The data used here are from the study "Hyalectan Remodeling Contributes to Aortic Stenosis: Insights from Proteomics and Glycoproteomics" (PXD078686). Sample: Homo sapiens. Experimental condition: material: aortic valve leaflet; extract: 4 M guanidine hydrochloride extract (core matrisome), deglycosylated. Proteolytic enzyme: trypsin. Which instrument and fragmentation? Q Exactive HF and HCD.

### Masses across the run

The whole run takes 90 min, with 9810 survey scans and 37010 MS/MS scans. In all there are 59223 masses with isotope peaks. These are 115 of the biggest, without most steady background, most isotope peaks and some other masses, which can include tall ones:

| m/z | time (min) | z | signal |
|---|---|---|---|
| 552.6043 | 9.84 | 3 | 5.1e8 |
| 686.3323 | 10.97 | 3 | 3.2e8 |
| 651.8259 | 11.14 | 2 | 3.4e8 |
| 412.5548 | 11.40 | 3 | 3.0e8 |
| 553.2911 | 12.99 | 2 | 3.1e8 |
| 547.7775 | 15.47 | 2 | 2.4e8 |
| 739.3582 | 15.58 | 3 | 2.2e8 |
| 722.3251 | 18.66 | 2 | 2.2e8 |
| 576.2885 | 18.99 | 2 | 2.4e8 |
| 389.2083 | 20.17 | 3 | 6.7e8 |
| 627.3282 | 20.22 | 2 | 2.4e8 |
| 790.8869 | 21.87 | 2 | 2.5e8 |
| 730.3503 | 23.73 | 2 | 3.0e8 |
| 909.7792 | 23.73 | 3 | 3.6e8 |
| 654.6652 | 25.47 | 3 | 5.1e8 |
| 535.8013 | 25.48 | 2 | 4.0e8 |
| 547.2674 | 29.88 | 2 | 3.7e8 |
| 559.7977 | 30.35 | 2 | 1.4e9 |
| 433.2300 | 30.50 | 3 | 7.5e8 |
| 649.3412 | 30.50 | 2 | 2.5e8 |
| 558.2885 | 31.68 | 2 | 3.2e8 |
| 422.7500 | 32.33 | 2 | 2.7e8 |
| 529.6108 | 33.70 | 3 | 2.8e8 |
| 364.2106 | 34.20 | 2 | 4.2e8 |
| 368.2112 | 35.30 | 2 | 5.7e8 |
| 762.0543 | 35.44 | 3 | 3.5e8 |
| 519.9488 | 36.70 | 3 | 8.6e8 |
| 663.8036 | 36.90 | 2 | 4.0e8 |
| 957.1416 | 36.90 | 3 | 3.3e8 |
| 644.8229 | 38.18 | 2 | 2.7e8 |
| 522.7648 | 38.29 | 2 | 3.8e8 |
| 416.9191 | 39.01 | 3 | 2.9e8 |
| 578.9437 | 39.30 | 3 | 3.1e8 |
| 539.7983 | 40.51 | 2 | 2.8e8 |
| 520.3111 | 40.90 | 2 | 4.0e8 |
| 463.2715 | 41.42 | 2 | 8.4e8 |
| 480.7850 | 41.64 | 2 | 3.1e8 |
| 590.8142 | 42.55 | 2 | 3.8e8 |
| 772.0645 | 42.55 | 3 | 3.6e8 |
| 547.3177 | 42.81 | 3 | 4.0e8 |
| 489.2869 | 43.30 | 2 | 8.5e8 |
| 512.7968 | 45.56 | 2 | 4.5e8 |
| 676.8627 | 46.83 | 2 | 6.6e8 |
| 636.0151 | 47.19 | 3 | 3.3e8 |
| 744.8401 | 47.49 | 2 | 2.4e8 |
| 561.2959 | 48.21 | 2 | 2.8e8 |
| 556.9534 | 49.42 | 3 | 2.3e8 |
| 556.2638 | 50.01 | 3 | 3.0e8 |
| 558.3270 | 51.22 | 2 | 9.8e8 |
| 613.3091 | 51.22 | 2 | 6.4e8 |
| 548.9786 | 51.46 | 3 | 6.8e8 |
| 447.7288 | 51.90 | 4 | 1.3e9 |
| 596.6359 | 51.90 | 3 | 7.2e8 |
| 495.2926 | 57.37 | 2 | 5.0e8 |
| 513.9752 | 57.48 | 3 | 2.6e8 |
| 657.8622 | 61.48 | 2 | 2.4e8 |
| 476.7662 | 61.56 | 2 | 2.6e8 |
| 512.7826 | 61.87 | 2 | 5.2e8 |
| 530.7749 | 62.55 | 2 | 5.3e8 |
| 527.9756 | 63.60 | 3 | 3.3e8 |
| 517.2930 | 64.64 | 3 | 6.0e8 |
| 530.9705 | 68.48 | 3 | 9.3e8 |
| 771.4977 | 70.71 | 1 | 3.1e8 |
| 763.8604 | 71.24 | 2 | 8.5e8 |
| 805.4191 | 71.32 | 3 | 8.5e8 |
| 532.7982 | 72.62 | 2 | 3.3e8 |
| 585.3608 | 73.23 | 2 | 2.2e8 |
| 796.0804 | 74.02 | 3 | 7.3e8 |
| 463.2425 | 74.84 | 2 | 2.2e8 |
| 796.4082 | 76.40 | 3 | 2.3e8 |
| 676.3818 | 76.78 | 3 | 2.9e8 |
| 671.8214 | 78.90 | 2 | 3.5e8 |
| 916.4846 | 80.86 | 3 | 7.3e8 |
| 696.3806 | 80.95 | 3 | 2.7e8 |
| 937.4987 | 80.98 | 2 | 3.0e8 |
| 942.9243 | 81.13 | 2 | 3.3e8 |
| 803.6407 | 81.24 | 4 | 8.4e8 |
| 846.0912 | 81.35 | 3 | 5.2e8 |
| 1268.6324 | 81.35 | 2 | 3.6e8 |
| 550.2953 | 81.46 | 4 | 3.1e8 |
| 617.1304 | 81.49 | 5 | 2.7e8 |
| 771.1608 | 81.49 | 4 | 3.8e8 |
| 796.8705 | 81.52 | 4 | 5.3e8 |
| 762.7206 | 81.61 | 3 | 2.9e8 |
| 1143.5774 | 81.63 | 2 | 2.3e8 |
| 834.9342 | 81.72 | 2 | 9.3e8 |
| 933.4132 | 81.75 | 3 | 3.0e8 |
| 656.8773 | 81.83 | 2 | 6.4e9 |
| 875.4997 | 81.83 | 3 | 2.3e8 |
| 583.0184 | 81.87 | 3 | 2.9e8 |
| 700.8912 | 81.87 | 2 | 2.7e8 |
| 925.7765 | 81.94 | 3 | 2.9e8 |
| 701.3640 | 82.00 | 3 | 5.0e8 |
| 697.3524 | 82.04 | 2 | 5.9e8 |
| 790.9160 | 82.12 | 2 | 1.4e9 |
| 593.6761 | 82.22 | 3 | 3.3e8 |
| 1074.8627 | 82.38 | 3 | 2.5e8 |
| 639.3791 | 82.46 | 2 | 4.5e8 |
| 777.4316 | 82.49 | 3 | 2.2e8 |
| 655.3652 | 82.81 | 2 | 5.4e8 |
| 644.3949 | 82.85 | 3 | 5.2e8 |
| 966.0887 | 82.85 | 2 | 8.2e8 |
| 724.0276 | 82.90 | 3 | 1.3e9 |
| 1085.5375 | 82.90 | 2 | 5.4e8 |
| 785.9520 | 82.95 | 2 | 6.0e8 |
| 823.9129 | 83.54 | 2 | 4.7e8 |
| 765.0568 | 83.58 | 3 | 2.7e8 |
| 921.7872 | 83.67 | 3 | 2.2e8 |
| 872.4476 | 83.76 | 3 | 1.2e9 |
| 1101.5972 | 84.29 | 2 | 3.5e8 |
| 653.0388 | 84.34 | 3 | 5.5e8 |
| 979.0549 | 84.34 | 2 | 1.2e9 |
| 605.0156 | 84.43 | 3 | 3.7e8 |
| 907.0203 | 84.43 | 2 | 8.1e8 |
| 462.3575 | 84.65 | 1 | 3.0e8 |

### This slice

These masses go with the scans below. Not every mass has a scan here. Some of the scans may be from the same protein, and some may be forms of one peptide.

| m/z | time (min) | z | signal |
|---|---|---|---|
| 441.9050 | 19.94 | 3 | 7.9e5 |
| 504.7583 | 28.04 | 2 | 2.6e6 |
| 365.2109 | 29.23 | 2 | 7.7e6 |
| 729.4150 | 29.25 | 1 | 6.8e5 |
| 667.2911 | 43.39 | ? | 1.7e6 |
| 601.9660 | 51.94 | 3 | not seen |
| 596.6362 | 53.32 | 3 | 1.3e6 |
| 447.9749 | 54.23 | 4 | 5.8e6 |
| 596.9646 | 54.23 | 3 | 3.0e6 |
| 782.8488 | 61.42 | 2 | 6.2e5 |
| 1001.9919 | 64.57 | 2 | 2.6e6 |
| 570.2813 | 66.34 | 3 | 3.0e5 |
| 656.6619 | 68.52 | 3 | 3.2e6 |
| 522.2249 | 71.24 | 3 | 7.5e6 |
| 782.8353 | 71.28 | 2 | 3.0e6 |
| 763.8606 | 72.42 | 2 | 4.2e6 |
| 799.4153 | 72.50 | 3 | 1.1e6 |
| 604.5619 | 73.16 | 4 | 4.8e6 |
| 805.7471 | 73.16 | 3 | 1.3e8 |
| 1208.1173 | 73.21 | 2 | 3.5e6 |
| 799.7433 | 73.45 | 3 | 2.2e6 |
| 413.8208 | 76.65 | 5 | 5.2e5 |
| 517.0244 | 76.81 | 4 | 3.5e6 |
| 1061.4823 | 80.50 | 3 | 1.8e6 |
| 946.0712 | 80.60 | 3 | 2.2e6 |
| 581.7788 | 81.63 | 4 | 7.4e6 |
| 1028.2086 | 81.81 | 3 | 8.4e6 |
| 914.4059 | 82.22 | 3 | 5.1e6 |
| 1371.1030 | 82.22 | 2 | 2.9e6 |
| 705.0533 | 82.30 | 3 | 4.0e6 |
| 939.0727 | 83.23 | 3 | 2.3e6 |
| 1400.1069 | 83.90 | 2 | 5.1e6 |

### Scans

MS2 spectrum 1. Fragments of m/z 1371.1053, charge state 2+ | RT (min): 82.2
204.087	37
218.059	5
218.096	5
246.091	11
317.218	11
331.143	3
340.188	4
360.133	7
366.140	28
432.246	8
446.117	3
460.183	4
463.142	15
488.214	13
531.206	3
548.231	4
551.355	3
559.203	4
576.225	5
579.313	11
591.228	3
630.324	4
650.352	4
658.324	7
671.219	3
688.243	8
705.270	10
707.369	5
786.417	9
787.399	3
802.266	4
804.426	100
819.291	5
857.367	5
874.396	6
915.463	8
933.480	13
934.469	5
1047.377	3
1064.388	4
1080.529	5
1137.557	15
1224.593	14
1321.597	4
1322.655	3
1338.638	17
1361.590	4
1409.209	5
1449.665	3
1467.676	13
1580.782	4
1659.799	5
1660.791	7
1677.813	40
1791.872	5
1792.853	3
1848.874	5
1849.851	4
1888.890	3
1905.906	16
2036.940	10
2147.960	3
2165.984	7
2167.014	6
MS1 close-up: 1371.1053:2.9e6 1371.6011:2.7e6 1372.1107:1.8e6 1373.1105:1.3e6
Identified fragments:
ion	m/z
int NC	218.059
a2	218.096
b2	246.091
y3	317.218
int NCI	331.143
int PLE	340.188
b3	360.133
y4	432.246
b4-NH3	446.117
int NCIE	460.183
b4	463.142
int PGAFD	488.214
a5	548.231
b5-NH3	559.203
b5	576.225
y5	579.313
y6	650.352
b6-NH3	688.243
b6	705.270
y7	707.369
y8-H2O	786.417
y8-NH3	787.399
y8	804.426
b7-NH3	819.291
y9-H2O	915.463
y9	933.480
b10-NH3	1047.377
b10	1064.388
y10	1080.529
y11	1137.557
y12	1224.593
y13-NH3	1321.597
y13	1338.638
y14-H2O	1449.665
y14	1467.676
y16-H2O	1659.799
y16-NH3	1660.791
y16	1677.813
y17	1791.872
y18	1848.874
y19-NH3	1888.890
y19	1905.906
y20	2036.940
y21-H2O	2147.960
y21	2165.984
Match: NMNCIEMGGNPLENSGFEPGAFDGLK
Confidence: confident

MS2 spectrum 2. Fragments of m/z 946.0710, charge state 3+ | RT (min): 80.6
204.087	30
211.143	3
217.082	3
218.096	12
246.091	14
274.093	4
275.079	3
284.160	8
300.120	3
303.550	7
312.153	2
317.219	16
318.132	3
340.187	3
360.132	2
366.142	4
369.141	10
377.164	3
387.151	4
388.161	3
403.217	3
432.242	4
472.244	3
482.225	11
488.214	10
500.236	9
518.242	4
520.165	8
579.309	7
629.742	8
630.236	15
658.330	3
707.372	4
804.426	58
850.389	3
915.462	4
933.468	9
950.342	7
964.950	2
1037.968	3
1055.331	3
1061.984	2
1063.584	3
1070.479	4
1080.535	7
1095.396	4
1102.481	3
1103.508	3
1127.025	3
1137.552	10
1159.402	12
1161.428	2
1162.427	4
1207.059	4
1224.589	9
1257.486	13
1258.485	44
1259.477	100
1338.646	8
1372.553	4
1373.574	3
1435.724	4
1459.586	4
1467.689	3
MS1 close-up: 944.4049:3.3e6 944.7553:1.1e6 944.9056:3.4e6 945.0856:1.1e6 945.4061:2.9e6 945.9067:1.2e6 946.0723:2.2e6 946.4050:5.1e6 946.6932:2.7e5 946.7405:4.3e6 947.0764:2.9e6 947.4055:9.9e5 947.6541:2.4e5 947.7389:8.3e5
Relative to scan 1, this peptide measures about 95.00 Da heavier. Shared peaks include that scan's y5, y7, y8, y9, y10, y11, y12 and y13.
Identified fragments:
ion	m/z
a2	218.096
b2	246.091
y3	317.219
b3	360.132
y4	432.242
int PGAFD	488.214
b4	520.165
y5	579.309
y7	707.372
y8	804.426
y16²⁺	850.389
y9-H2O	915.462
y9	933.468
y20²⁺	1037.968
y21-CH4SO²⁺	1070.479
y10	1080.535
y21²⁺	1102.481
y11	1137.552
y12	1224.589
y13	1338.646
Match: NMNC[+57.0215]IEM[+15.9949]GGNPLENSGFEPGAFDGLK + a sodium ion in place of a proton (+21.982 Da) (site open)
Confidence: likely
Alternatives: NMNC[+57.0215]IEMGGNP[+15.9949]LENSGFEPGAFDGLK and a sodium ion in place of a proton (+21.982 Da), position not fixed by the fragments - unlikely
The peaks do not settle the modification site.

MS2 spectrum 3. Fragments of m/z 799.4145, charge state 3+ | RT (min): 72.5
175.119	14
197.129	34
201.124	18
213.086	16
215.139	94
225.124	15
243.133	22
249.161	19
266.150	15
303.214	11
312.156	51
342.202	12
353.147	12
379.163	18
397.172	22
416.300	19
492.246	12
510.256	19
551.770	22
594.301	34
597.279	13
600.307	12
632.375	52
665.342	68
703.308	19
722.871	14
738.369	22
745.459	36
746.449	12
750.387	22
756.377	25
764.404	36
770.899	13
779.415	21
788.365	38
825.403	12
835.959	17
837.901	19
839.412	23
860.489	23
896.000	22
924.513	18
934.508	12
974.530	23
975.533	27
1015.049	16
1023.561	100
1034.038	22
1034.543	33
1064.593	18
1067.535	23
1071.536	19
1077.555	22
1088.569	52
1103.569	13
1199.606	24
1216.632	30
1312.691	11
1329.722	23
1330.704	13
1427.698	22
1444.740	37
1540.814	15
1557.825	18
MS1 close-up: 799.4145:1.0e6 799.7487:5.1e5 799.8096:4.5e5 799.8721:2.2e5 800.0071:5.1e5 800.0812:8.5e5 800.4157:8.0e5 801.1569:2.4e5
Identified fragments:
ion	m/z
int IS	201.124
a2	215.139
b2-H2O	225.124
b2	243.133
y2	303.214
b3-H2O	312.156
int LLD	342.202
int PD[-18.0106]TT	397.172
y3	416.300
int PD[-18.0106]TTL	510.256
y10-NH3²⁺	600.307
y5	632.375
y12²⁺	722.871
y6	745.459
y13-NH3²⁺	770.899
y13²⁺	779.415
y14²⁺	835.959
b8	839.412
y7	860.489
y8	974.530
y8 iso1	975.533
y18²⁺	1034.038
y18²⁺ iso1	1034.543
b10	1067.535
y9-NH3	1071.536
y19²⁺	1077.555
y9	1088.569
y10-NH3	1199.606
y10	1216.632
y11-NH3	1312.691
y11	1329.722
y12-NH3	1427.698
y12	1444.740
y13-NH3	1540.814
y13	1557.825
Match: EISPD[-18.0106]TTLLDLQNNDISELRK
Confidence: likely
Alternatives: EISPDTT[-18.0106]LLDLQNNDISELRK - unlikely; EISPDT[-18.0106]TLLDLQNNDISELRK - unlikely
The peaks do not settle the modification site.

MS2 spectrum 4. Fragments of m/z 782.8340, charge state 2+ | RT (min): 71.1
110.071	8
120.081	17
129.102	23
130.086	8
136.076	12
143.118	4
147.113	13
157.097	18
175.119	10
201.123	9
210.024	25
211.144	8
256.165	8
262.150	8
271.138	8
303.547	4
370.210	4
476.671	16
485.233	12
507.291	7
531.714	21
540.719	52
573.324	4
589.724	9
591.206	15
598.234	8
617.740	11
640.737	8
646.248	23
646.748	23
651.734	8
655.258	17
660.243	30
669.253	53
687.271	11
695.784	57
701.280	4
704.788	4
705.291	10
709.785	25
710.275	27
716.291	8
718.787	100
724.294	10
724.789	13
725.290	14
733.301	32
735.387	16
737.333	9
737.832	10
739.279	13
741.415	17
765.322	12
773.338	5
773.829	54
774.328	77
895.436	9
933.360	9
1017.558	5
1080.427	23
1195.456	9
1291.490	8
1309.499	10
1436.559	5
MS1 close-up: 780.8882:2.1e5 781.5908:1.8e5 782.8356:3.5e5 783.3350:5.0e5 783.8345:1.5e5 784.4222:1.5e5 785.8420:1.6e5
Identified fragments: -
Match: not identified

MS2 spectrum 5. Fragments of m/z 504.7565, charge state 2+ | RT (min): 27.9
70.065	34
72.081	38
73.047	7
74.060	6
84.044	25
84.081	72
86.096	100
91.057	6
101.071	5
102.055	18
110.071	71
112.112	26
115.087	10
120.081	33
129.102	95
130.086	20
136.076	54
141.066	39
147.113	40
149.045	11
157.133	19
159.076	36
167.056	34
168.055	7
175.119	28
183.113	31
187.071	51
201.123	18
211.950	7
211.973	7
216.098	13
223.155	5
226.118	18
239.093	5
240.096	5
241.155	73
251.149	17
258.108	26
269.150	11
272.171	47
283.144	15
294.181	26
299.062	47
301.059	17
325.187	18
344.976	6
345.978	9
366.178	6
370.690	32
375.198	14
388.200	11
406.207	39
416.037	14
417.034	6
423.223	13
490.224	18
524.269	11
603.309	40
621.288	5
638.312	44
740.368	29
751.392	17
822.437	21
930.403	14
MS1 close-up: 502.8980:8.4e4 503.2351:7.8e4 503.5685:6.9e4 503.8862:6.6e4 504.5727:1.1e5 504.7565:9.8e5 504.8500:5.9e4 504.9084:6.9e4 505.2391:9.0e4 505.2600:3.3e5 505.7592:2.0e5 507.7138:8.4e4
Identified fragments:
ion	m/z
E-H2O immonium	84.044
K-NH3 immonium	84.081
L/I immonium	86.096
E immonium	102.055
H immonium	110.071
y1-H2O	129.102
y1-NH3	130.086
y1	147.113
a2	241.155
b2	269.150
int HLD	366.178
y6²⁺	370.690
y3	375.198
b3-H2O	388.200
b3	406.207
y4	490.224
y5	603.309
y6	740.368
Match: [+26.0157]-ELHLDNNK
Confidence: likely

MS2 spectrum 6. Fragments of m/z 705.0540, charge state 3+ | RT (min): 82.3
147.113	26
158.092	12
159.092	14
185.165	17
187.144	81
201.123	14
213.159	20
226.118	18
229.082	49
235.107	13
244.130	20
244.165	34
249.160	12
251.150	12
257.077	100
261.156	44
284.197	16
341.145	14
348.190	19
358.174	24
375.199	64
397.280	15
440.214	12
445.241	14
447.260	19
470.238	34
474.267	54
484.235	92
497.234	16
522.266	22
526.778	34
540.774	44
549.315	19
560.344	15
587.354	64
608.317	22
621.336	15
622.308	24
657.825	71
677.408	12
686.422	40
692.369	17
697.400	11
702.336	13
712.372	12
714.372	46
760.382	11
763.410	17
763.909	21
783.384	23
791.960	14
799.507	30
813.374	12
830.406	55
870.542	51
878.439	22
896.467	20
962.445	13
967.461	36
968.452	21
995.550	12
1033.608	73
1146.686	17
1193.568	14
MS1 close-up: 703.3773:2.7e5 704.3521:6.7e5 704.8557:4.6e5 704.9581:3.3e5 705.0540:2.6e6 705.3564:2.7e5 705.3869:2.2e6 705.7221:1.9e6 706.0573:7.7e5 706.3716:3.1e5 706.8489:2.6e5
Identified fragments:
ion	m/z
y1	147.113
int LV-CO	185.165
int LV	213.159
a2	229.082
int YA	235.107
y2-NH3	244.130
int HL	251.150
b2	257.077
y2	261.156
int ALV	284.197
int LYA	348.190
y3-NH3	358.174
y3	375.199
int ALVL	397.280
int YALV	447.260
y4	474.267
b8²⁺	484.235
b9²⁺	540.774
y5	587.354
b10²⁺	622.308
b11²⁺	657.825
y6	686.422
b6	702.336
b12²⁺	714.372
b13²⁺	763.909
y7	799.507
b7-NH3	813.374
b7	830.406
y8	870.542
b8	967.461
y9	1033.608
y10	1146.686
Match: [+26.0157]-DDFKGLQHLYALVLVNNK
Confidence: likely

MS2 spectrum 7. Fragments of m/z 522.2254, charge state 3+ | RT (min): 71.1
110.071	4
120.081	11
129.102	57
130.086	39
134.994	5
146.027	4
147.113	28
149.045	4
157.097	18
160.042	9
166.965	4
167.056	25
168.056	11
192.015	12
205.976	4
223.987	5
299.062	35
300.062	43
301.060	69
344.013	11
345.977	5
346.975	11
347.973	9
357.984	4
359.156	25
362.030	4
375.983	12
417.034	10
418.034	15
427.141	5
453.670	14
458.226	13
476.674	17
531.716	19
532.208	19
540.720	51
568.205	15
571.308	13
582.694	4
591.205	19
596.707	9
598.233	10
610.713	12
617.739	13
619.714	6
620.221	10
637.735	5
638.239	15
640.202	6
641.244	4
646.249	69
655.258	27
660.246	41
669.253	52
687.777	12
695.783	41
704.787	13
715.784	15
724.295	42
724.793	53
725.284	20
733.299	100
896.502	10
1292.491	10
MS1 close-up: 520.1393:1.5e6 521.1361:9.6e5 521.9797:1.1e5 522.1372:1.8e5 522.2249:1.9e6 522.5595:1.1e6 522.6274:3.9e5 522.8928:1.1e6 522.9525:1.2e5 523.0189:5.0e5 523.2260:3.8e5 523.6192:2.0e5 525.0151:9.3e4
Identified fragments:
ion	m/z
F immonium	120.081
a2	129.102
y1-NH3	130.086
y1	147.113
b2	157.097
y10²⁺	598.233
y11-H2O²⁺	646.249
y11²⁺	655.258
y12-H2O²⁺	695.783
y12²⁺	704.787
y13-H2O²⁺	724.295
y13-NH3²⁺	724.793
y13²⁺	733.299
Match: VGVNDFC[+57.0215]PMGFGVK + a calcium ion in place of two protons (+37.947 Da) (site open)
Confidence: possible

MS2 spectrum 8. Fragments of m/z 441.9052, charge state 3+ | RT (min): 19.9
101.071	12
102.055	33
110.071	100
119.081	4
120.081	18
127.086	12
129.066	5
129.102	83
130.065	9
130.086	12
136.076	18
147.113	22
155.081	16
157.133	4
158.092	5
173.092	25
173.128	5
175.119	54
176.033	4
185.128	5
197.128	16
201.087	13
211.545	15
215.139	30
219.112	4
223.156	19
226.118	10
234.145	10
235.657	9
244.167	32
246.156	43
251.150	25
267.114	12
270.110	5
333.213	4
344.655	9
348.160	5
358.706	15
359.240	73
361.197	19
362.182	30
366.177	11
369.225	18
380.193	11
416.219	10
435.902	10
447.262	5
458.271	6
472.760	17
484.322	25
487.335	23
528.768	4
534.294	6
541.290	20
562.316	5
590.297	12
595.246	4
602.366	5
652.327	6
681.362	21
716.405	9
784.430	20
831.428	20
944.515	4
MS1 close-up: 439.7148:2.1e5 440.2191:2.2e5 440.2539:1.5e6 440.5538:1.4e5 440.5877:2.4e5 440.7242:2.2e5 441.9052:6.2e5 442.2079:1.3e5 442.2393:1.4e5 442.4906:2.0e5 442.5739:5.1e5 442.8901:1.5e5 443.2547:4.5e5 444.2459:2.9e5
Identified fragments:
ion	m/z
a1	102.055
H immonium	110.071
int LA-CO	157.133
y1-NH3	158.092
y1	175.119
int LA	185.128
a2	215.139
int LH-CO	223.156
y4-NH3²⁺	235.657
y2	246.156
int LH	251.150
y6²⁺	358.706
y3	359.240
y9³⁺	361.197
b3-H2O	362.182
int HLD	366.177
b3	380.193
y7²⁺	416.219
prec-H2O³⁺	435.902
y8²⁺	472.760
y4	487.335
y9²⁺	541.290
b5-H2O	590.297
y5	602.366
y6	716.405
y7	831.428
y8	944.515
Match: ELHLDNN[+0.9840]KLAR
Confidence: probable
Alternatives: ELHLDN[+0.9840]NKLAR - unlikely
The peaks do not settle the modification site.

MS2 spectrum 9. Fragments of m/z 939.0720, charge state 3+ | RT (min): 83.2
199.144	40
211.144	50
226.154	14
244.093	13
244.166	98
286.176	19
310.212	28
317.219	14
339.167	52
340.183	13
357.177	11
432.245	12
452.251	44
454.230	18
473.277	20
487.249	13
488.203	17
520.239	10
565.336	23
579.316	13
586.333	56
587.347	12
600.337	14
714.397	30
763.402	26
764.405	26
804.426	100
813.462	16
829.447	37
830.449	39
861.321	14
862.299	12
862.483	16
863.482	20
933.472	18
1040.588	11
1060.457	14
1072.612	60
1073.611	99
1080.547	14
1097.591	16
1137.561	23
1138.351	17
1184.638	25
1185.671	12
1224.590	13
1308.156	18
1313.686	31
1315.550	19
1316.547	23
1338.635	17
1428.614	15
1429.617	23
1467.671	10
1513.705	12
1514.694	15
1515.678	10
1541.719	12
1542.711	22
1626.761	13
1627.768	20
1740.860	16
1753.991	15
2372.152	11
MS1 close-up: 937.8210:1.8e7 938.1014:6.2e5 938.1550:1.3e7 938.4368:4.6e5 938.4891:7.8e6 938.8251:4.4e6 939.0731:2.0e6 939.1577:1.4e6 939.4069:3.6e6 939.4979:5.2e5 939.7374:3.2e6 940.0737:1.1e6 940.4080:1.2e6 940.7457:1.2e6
Identified fragments:
ion	m/z
y3	317.219
y4	432.245
y5	579.316
y8	804.426
y9	933.472
y10	1080.547
y11	1137.561
y12	1224.590
y13	1338.635
y14	1467.671
Match: N[+0.9840]MNC[+57.0215]IEM[+15.9949]GGNPLENSGFEPGAFDGLK
Confidence: unlikely
Alternatives: NM[+15.9949]N[+0.9840]C[+57.0215]IEMGGNPLENSGFEPGAFDGLK - unlikely; NM[+15.9949]NC[+57.0215]IEMGGN[+0.9840]PLENSGFEPGAFDGLK - unlikely; N[+0.9840]M[+15.9949]NC[+57.0215]IEMGGNPLENSGFEPGAFDGLK - unlikely
The peaks do not settle the modification site.

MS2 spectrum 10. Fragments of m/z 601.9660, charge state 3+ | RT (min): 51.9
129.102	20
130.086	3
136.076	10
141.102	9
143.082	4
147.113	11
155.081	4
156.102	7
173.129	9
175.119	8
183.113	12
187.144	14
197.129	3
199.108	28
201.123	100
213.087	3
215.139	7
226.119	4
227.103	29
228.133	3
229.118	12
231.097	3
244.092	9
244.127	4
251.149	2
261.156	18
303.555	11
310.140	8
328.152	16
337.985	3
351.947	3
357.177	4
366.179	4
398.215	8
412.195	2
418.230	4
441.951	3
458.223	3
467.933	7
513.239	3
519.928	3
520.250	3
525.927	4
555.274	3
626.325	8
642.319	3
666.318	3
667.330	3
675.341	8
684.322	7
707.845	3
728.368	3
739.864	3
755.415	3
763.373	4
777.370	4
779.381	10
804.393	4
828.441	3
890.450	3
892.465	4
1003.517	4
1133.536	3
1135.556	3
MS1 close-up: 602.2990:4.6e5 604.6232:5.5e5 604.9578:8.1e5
Identified fragments:
ion	m/z
y1-H2O	129.102
y1-NH3	130.086
y1	147.113
a2	201.123
b2	229.118
y2-NH3	244.127
y2	261.156
int PET-H2O	310.140
int PET	328.152
int LNE	357.177
int LDH	366.179
y3	398.215
int ETLN	458.223
y4	513.239
y13³⁺	525.927
int PETLN	555.274
y5	626.325
y11²⁺	675.341
int PETLNE	684.322
y12²⁺	739.864
b13-H2O²⁺	763.373
y6	779.381
y7	892.465
y9	1135.556
Match: DLPETLNELH[+15.9949]LDHNK
Confidence: likely

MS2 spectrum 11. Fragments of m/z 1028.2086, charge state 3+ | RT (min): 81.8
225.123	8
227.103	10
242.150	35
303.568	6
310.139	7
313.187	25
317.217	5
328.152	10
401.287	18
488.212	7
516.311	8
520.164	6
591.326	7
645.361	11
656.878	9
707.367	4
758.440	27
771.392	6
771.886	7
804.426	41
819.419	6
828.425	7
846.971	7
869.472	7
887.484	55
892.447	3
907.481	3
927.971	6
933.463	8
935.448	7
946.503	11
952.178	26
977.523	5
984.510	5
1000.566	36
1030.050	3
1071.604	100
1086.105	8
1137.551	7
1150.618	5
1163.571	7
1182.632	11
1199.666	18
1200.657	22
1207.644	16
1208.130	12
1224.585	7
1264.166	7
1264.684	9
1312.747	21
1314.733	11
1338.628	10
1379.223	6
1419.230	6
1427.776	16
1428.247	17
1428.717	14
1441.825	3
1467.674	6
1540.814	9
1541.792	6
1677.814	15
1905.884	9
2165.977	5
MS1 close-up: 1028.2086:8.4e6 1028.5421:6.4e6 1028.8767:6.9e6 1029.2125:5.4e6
Identified fragments:
ion	m/z
int PE	227.103
int IQ	242.150
int PET-H2O	310.139
int IQA	313.187
int PET	328.152
y3	401.287
y4	516.311
y10-H2O²⁺	591.326
y5	645.361
y11²⁺	656.878
y6	758.440
y14²⁺	846.971
y7-H2O	869.472
y7	887.484
b16-H2O²⁺	933.463
y8	1000.566
y9	1071.604
y18²⁺	1086.105
y19²⁺	1150.618
y10-NH3	1182.632
y10	1199.666
y20²⁺	1207.644
y21²⁺	1264.166
y11	1312.747
y23²⁺	1379.223
y24-NH3²⁺	1419.230
Match: DLPETLNELHLDHN[+0.9840]KIQAIELEDLLR
Confidence: probable

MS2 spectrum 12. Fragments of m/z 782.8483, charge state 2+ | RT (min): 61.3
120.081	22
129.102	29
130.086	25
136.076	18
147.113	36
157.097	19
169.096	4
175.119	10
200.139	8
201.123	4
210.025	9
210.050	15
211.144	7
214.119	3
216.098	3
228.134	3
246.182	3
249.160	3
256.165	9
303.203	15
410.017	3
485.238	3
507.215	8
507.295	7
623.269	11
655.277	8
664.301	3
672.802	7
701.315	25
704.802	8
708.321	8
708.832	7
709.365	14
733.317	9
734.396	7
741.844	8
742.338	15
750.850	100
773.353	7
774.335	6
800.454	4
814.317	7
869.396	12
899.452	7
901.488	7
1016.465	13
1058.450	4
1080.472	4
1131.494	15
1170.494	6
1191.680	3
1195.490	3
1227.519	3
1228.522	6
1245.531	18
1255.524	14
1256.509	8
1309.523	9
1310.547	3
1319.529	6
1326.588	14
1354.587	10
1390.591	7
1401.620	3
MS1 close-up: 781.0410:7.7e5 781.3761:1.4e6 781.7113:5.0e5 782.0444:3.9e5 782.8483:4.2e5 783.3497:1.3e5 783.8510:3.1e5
Identified fragments:
ion	m/z
F immonium	120.081
a2	129.102
y1-NH3	130.086
y1	147.113
b2	157.097
y2	246.182
b3	256.165
y3	303.203
b5	507.215
y5	507.295
y11-CH4SO²⁺	623.269
y11²⁺	655.277
y12-CH4SO²⁺	672.802
y13-CH4SO²⁺	701.315
y12²⁺	704.802
y13²⁺	733.317
prec-CH4SO²⁺	750.850
prec-NH3²⁺	774.335
b7	814.317
y10-CH4SO	1131.494
y10	1195.490
y11-CH4SO	1245.531
b12-CH4SO	1255.524
y11	1309.523
b12	1319.529
b13-CH4SO	1354.587
y12-H2O	1390.591
y13-CH4SO	1401.620
Match: VGVNDFC[+57.0215]PM[+15.9949]GFGVK + a sodium ion in place of a proton (+21.982 Da) (site open)
Confidence: likely
Alternatives: VGVNDFC[+57.0215]P[+15.9949]MGFGVK, carrying a sodium ion in place of a proton (+21.982 Da) at an undetermined site - unlikely
The peaks do not settle the modification site.

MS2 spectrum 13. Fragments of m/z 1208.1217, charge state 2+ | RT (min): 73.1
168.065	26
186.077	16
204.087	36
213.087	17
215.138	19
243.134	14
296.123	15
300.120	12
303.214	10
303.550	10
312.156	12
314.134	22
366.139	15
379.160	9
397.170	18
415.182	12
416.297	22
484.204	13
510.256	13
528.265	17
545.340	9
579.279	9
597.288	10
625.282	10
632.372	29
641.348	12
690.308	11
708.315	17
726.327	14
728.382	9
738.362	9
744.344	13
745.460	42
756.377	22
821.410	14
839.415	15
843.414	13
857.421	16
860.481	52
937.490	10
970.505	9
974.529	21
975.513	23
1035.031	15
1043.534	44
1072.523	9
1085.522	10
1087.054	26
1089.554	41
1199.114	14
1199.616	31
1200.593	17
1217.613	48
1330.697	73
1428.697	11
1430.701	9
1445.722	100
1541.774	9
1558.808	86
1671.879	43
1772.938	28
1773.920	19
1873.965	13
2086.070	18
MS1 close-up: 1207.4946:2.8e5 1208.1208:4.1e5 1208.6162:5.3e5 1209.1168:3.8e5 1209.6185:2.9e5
Identified fragments:
ion	m/z
int PD	213.087
a2	215.138
b2	243.134
int PDT-H2O	296.123
int SPD	300.120
y2	303.214
b3-H2O	312.156
int PDT	314.134
int PDTT	415.182
y3	416.297
int PDTTL	528.265
y4	545.340
b6-H2O	625.282
y5	632.372
int PDTTLL	641.348
b7-H2O	726.327
b7	744.344
y6	745.460
b8-H2O	839.415
b8	857.421
y7	860.481
y16²⁺	937.490
b9	970.505
y8	975.513
y18-NH3²⁺	1035.031
y18²⁺	1043.534
y9-NH3	1072.523
b10	1085.522
y19²⁺	1087.054
y9	1089.554
prec-H2O²⁺	1199.114
prec-NH3²⁺	1199.616
y10-NH3	1200.593
y10	1217.613
y11	1330.697
y12-NH3	1428.697
y12	1445.722
y13-NH3	1541.774
y13	1558.808
y14	1671.879
y15	1772.938
y16	1873.965
y18	2086.070
Match: EISPDTTLLDLQNN[+0.9840]DISELRK
Confidence: probable
Alternatives: EISPDTTLLDLQN[+0.9840]NDISELRK - unlikely
The peaks do not settle the modification site.

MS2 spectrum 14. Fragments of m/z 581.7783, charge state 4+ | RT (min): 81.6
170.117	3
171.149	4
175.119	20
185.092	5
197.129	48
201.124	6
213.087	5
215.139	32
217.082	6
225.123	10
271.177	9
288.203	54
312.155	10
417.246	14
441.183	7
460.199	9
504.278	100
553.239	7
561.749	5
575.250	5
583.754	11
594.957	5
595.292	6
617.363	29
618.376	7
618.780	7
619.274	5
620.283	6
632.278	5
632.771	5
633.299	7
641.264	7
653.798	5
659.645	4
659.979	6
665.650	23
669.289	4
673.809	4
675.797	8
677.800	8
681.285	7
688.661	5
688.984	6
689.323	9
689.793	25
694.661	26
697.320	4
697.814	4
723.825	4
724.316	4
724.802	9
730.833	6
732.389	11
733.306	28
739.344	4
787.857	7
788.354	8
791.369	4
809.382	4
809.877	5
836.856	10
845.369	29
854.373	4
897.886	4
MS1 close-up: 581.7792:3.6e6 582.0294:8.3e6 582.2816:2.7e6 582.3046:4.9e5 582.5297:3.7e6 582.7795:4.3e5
Identified fragments:
ion	m/z
y1	175.119
int SP	185.092
int IS	201.124
int PD	213.087
a2	215.139
int DT	217.082
b2-H2O	225.123
y2-NH3	271.177
y2	288.203
b3-H2O	312.155
y3	417.246
y4	504.278
y5	617.363
y11-NH3²⁺	669.289
y11²⁺	677.800
y6	732.389
Match: EISPDTTLLDLQNNDISELR plus a calcium ion in place of two protons (+37.947 Da), site not determined
Confidence: possible

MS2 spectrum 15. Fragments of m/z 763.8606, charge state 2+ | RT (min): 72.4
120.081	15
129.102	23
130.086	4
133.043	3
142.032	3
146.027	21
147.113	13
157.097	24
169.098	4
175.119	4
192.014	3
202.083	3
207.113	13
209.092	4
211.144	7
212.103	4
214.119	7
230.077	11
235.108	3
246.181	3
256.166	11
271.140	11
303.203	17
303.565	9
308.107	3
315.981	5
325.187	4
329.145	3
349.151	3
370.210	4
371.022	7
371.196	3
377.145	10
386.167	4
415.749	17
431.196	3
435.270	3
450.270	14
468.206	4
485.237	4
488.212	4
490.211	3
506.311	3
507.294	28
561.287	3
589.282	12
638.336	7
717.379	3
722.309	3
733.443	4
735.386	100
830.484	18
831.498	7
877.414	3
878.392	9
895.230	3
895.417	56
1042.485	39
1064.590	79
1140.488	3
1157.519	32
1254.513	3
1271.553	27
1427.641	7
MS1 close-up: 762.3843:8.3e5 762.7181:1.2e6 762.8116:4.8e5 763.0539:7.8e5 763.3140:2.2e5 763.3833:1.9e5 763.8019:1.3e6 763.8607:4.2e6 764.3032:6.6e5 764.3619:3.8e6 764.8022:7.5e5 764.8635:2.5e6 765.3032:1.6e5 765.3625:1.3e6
Identified fragments:
ion	m/z
F immonium	120.081
a2	129.102
y1-NH3	130.086
C(cam) immonium	133.043
y1	147.113
b2	157.097
int ND-CO	202.083
int VN	214.119
int ND	230.077
y2	246.181
b3	256.166
int GVN	271.140
y3	303.203
int FC[+57.0215]	308.107
int VND	329.145
b4	370.210
int NDF	377.145
int GVND	386.167
y4	450.270
b5-NH3	468.206
b5	485.237
int PMGFG	490.211
y5	507.294
int PMGFGV	589.282
y6	638.336
y7	735.386
y8-NH3	878.392
y8	895.417
y9	1042.485
y10-NH3	1140.488
y10	1157.519
y11-NH3	1254.513
y11	1271.553
y13	1427.641
Match: VGVNDFC[+57.0215]PMGFGVK
Confidence: confident

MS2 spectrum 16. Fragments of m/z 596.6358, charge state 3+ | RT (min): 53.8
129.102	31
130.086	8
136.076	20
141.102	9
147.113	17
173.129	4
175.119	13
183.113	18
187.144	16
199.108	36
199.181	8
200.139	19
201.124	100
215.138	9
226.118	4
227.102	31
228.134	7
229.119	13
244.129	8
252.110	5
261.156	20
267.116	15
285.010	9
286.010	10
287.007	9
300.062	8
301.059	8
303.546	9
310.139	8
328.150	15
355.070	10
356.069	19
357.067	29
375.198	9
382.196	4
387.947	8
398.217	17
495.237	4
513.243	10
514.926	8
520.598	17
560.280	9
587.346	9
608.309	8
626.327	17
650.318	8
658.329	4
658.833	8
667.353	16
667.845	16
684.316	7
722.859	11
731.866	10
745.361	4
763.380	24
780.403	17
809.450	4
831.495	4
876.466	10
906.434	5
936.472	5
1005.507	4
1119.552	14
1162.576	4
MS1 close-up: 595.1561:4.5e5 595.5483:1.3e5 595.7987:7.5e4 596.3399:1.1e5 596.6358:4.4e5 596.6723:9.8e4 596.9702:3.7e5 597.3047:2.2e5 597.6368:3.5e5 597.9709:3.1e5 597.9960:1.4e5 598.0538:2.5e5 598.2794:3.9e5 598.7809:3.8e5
Identified fragments:
ion	m/z
y1-H2O	129.102
y1-NH3	130.086
y1	147.113
int TL-CO	187.144
int PE-CO	199.108
int LN-CO	200.139
a2	201.124
int TL	215.138
int PE	227.102
int LN	228.134
b2	229.119
y2-NH3	244.129
int HN	252.110
y2	261.156
int PET-H2O	310.139
int PET	328.150
y6²⁺	382.196
y3	398.217
y4-H2O	495.237
y4	513.243
y13³⁺	520.598
y9²⁺	560.280
y5-H2O	608.309
y5	626.327
y11-H2O²⁺	658.329
y11-NH3²⁺	658.833
y11²⁺	667.353
int PETLNE	684.316
y12-H2O²⁺	722.859
y12²⁺	731.866
y6-H2O	745.361
y6	763.380
y13²⁺	780.403
y7	876.466
y8	1005.507
y9	1119.552
b10	1162.576
Match: DLPETLNELHLDHNK
Confidence: confident

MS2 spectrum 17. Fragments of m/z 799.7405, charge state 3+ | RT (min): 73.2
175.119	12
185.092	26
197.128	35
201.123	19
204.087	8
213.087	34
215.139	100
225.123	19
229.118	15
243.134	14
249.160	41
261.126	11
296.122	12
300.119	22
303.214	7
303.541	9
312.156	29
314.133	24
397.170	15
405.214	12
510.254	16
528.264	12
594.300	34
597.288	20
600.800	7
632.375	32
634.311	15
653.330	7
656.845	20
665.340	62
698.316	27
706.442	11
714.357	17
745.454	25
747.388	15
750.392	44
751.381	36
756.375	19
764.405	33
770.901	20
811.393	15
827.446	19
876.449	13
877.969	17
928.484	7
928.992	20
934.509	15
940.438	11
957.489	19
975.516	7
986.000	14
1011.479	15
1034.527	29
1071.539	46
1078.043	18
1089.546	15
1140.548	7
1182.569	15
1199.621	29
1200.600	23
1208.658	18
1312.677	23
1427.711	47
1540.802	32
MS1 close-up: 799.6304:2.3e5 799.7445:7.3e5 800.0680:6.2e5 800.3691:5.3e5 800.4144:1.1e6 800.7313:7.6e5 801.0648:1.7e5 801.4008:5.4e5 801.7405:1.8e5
Against scan 13, the neutral mass is about 18.03 Da lighter. Recurring here: scan 13's b2, y2, y5 and y6. Shifted by that mass: scan 13's y8 to 957.489, y9 to 1071.539, y11 to 1312.677, y12 to 1427.711, y13 to 1540.802.
Identified fragments:
ion	m/z
int SP	185.092
int IS	201.123
int PD	213.087
a2	215.139
b2-H2O	225.123
int LD	229.118
b2	243.134
int PDT-H2O	296.122
int SPD	300.119
y2	303.214
b3-H2O	312.156
int PDT	314.133
int PDTTL	528.264
y5	632.375
y11²⁺	656.845
y12²⁺	714.357
y6	745.454
y13²⁺	770.901
y14²⁺	827.446
y15²⁺	877.969
y16²⁺	928.484
y8	957.489
y17²⁺	986.000
y18²⁺	1034.527
y9	1071.539
y19²⁺	1078.043
y10-NH3	1182.569
y10	1199.621
y11	1312.677
y12	1427.711
y13	1540.802
Match: EISPDTTLLDLQNN[-17.0265]DISELRK
Confidence: possible
Alternatives: EISPDTTLLDLQN[-17.0265]NDISELRK - unlikely
The peaks do not settle the modification site.

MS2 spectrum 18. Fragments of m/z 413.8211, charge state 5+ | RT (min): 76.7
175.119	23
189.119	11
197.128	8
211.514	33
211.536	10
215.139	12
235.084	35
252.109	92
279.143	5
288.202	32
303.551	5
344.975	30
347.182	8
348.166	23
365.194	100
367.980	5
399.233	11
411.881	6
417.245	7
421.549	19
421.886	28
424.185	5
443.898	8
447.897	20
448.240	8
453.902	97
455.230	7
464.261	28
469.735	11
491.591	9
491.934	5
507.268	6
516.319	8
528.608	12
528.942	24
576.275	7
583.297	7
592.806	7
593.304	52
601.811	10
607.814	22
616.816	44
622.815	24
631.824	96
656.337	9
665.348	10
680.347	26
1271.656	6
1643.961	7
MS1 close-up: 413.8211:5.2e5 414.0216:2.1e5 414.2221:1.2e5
Identified fragments: -
Match: unidentified

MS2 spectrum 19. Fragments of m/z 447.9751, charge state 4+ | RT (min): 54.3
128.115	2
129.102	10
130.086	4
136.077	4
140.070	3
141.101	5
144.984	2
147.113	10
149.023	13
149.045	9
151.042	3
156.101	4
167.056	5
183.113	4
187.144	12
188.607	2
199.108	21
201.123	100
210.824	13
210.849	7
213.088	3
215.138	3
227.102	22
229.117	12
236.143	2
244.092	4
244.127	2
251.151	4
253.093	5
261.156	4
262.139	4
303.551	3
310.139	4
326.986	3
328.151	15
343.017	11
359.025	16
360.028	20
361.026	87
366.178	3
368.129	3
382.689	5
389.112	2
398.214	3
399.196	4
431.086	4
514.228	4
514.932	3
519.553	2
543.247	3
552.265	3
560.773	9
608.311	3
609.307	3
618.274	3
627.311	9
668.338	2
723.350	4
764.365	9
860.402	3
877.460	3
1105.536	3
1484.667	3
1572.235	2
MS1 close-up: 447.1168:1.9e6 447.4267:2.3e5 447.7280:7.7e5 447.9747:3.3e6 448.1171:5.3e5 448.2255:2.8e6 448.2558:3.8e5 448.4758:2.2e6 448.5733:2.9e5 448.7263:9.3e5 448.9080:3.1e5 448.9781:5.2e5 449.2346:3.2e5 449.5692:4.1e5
Relative to scan 16, this peptide measures about 0.99 Da heavier. Recurring here: that scan's b2 and y1. Moved by the same mass: that scan's y2 to 262.139, y3 to 399.196, y4 to 514.228, y5 to 627.311, y6 to 764.365.
Identified fragments:
ion	m/z
y1-H2O	129.102
y1-NH3	130.086
y1	147.113
a2	201.123
b2	229.117
y2-H2O	244.127
y2	262.139
int PET-H2O	310.139
int PET	328.151
int HLD	366.178
y6²⁺	382.689
y3	399.196
y4	514.228
y9-NH3²⁺	552.265
y9²⁺	560.773
y10-H2O²⁺	608.311
y5-H2O	609.307
y5	627.311
y12-H2O²⁺	723.350
y6	764.365
y7	877.460
Match: DLPETLNELHLDHN[+0.9840]K
Confidence: probable

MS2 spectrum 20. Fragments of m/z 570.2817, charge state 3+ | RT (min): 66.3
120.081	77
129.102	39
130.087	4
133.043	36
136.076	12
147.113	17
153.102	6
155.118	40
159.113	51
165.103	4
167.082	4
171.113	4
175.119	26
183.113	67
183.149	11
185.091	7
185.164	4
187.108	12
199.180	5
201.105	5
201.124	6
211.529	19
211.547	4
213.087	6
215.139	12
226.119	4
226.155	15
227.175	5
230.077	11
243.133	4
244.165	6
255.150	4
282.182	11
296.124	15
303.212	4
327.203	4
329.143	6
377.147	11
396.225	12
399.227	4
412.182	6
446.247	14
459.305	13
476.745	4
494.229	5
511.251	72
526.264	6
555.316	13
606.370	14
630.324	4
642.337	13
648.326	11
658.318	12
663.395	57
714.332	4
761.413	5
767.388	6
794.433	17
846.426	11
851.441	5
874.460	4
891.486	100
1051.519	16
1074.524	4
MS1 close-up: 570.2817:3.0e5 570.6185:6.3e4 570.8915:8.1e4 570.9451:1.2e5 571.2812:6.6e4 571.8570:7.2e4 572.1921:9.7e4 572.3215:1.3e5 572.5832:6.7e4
Identified fragments:
ion	m/z
F immonium	120.081
C(cam) immonium	133.043
a2	155.118
b2-H2O	165.103
y1	175.119
b2	183.113
int ND	230.077
b3	282.182
y2	303.212
int NDF	377.147
b4	396.225
y8²⁺	446.247
y4	459.305
b5-NH3	494.229
b5	511.251
y9²⁺	526.264
y5	606.370
a6	630.324
b6	658.318
y6	663.395
y12²⁺	714.332
y7	794.433
y8-NH3	874.460
y8	891.486
y9	1051.519
Match: [+26.0157]-VGVNDFC[+57.0215]PMGFGVKR
Confidence: probable

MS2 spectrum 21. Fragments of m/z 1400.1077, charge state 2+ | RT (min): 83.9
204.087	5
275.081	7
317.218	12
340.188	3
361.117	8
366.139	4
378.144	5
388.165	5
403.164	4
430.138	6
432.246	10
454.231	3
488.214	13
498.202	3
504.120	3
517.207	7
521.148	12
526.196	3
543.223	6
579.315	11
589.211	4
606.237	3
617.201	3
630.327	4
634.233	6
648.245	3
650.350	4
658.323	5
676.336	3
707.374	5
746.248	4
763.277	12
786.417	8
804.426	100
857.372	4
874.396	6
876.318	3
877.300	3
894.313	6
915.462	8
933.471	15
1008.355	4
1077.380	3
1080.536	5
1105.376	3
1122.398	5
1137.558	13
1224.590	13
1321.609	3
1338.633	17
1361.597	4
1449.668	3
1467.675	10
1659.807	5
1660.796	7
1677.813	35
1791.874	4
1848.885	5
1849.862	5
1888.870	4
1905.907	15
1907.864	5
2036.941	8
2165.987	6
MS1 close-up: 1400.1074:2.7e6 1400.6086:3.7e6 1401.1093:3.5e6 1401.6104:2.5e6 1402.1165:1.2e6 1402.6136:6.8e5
Compared with scan 1, the neutral mass is about 58.00 Da heavier. The peaks in common include scan 1's y12, y13, y14, y16, y18, y19, y20 and y21. Shifted by that mass: that scan's b4 to 521.148, b5 to 634.233, b6 to 763.277, b10 to 1122.398.
Identified fragments:
ion	m/z
y3	317.218
int PLE	340.188
b3	361.117
int C[+57.0215]IE	403.164
y4	432.246
int NPLE	454.231
int PGAFD	488.214
b4-NH3	504.120
b4	521.148
y5	579.315
a5	606.237
b5-NH3	617.201
b5	634.233
y6	650.350
y7	707.374
b6-NH3	746.248
b6	763.277
y8-H2O	786.417
y8	804.426
b7	894.313
y9-H2O	915.462
y9	933.471
b9	1008.355
y10	1080.536
b10-NH3	1105.376
b10	1122.398
y11	1137.558
y12	1224.590
y13-NH3	1321.609
y13	1338.633
y14-H2O	1449.668
y14	1467.675
y16-H2O	1659.807
y16-NH3	1660.796
y16	1677.813
y18	1848.885
y19-NH3	1888.870
y19	1905.907
y20	2036.941
y21	2165.987
Match: NMN[+0.9840]C[+57.0215]IEMGGNPLENSGFEPGAFDGLK
Confidence: likely
Alternatives: N[+0.9840]MNC[+57.0215]IEMGGNPLENSGFEPGAFDGLK - unlikely
The peaks do not settle the modification site.

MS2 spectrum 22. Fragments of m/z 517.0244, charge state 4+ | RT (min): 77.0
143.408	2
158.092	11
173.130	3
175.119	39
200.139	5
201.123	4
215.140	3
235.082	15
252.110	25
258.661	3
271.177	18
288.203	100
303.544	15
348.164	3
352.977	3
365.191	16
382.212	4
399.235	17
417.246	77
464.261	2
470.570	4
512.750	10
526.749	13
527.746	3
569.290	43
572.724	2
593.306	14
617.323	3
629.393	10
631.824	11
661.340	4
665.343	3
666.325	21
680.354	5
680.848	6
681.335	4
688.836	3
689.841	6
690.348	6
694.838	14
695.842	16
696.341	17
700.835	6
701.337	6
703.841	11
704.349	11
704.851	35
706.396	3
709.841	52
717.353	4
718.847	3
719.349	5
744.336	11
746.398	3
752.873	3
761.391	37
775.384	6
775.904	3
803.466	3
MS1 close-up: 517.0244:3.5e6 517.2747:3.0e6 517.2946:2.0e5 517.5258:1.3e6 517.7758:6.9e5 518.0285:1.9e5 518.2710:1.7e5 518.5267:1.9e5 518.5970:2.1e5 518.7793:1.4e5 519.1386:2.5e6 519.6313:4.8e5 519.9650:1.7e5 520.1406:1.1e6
Identified fragments: -
Match: unidentified

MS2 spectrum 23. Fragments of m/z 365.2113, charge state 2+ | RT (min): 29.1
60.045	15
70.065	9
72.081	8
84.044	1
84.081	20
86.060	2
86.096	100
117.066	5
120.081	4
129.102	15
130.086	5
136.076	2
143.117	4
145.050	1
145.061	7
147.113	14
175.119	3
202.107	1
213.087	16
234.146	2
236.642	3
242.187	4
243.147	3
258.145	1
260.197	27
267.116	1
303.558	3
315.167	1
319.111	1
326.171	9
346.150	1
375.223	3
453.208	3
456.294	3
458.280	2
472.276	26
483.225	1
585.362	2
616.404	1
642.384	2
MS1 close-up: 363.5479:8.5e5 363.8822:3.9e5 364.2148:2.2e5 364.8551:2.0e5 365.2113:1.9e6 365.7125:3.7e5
Identified fragments:
ion	m/z
a1	60.045
P immonium	70.065
K-NH3 immonium	84.081
L/I immonium	86.096
a2	117.066
y1-H2O	129.102
y1-NH3	130.086
b2	145.061
y1	147.113
int PD	213.087
y4²⁺	236.642
y2-H2O	242.187
b3	258.145
y2	260.197
int LPD	326.171
y3	375.223
y4	472.276
y5	585.362
y6	642.384
Match: SGLPDLK
Confidence: confident

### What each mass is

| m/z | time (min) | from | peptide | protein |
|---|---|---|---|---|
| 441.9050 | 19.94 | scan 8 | ELHLDNN[+0.9840]KLAR (site uncertain) | BGN |
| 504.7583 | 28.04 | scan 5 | [+26.0157]-ELHLDNNK (uncertain) | BGN (or a close relative), if the peptide is right |
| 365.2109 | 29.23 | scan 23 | SGLPDLK | BGN |
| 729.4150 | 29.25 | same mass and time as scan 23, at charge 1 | SGLPDLK | BGN |
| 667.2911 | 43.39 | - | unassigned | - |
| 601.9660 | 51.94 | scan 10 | DLPETLNELH[+15.9949]LDHNK (uncertain) | BGN, if the peptide is right |
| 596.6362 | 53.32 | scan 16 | DLPETLNELHLDHNK | BGN |
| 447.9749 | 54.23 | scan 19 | DLPETLNELHLDHN[+0.9840]K | BGN |
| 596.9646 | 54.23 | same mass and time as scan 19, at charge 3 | DLPETLNELHLDHN[+0.9840]K | BGN |
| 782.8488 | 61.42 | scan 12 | VGVNDFC[+57.0215]PM[+15.9949]GFGVK and a sodium ion in place of a proton (+21.982 Da), position not fixed by the fragments (site uncertain) | BGN |
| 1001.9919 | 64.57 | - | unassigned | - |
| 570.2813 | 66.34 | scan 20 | [+26.0157]-VGVNDFC[+57.0215]PMGFGVKR | BGN |
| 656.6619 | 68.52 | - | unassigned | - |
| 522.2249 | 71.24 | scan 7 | VGVNDFC[+57.0215]PMGFGVK, carrying a calcium ion in place of two protons (+37.947 Da) at an undetermined site (only a guess) | BGN, if the peptide is right |
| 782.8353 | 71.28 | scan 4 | unassigned | - |
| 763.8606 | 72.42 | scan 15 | VGVNDFC[+57.0215]PMGFGVK | BGN |
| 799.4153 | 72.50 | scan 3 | EISPD[-18.0106]TTLLDLQNNDISELRK (site uncertain) | BGN |
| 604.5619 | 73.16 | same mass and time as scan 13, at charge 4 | EISPDTTLLDLQNN[+0.9840]DISELRK (site uncertain) | BGN |
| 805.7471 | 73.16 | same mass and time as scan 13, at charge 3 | EISPDTTLLDLQNN[+0.9840]DISELRK (site uncertain) | BGN |
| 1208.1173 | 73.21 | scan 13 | EISPDTTLLDLQNN[+0.9840]DISELRK (site uncertain) | BGN |
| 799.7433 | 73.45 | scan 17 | EISPDTTLLDLQNN[-17.0265]DISELRK (uncertain) | BGN, if the peptide is right |
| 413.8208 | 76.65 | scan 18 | unassigned | - |
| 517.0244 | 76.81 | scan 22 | unassigned | - |
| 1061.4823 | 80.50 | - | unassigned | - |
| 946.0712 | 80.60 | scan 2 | NMNC[+57.0215]IEM[+15.9949]GGNPLENSGFEPGAFDGLK with a sodium ion in place of a proton (+21.982 Da) (unlocalised) (site uncertain) | BGN |
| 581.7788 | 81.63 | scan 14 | EISPDTTLLDLQNNDISELR and a calcium ion in place of two protons (+37.947 Da), position not fixed by the fragments (only a guess) | BGN, if the peptide is right |
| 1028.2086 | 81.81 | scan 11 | DLPETLNELHLDHN[+0.9840]KIQAIELEDLLR | BGN |
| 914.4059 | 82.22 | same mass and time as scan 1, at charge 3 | NMNCIEMGGNPLENSGFEPGAFDGLK | BGN |
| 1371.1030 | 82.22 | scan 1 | NMNCIEMGGNPLENSGFEPGAFDGLK | BGN |
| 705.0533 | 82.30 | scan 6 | [+26.0157]-DDFKGLQHLYALVLVNNK (uncertain) | BGN, if the peptide is right |
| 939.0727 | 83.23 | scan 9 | N[+0.9840]MNC[+57.0215]IEM[+15.9949]GGNPLENSGFEPGAFDGLK (only a guess) | BGN, if the peptide is right |
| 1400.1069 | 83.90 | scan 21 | NMN[+0.9840]C[+57.0215]IEMGGNPLENSGFEPGAFDGLK (site uncertain) | BGN |

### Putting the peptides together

- Scans 1, 2, 3, 8, 11, 12, 13, 15, 16, 19, 20, 21 and 23: 8 peptides of Biglycan (BGN, P21810). These scans cover residues 87-107, 184-209, 226-251, 281-291, 294-300 and 315-329 of its 368 residues. Scans 5, 6, 7, 9, 10, 14 and 17 may belong here too.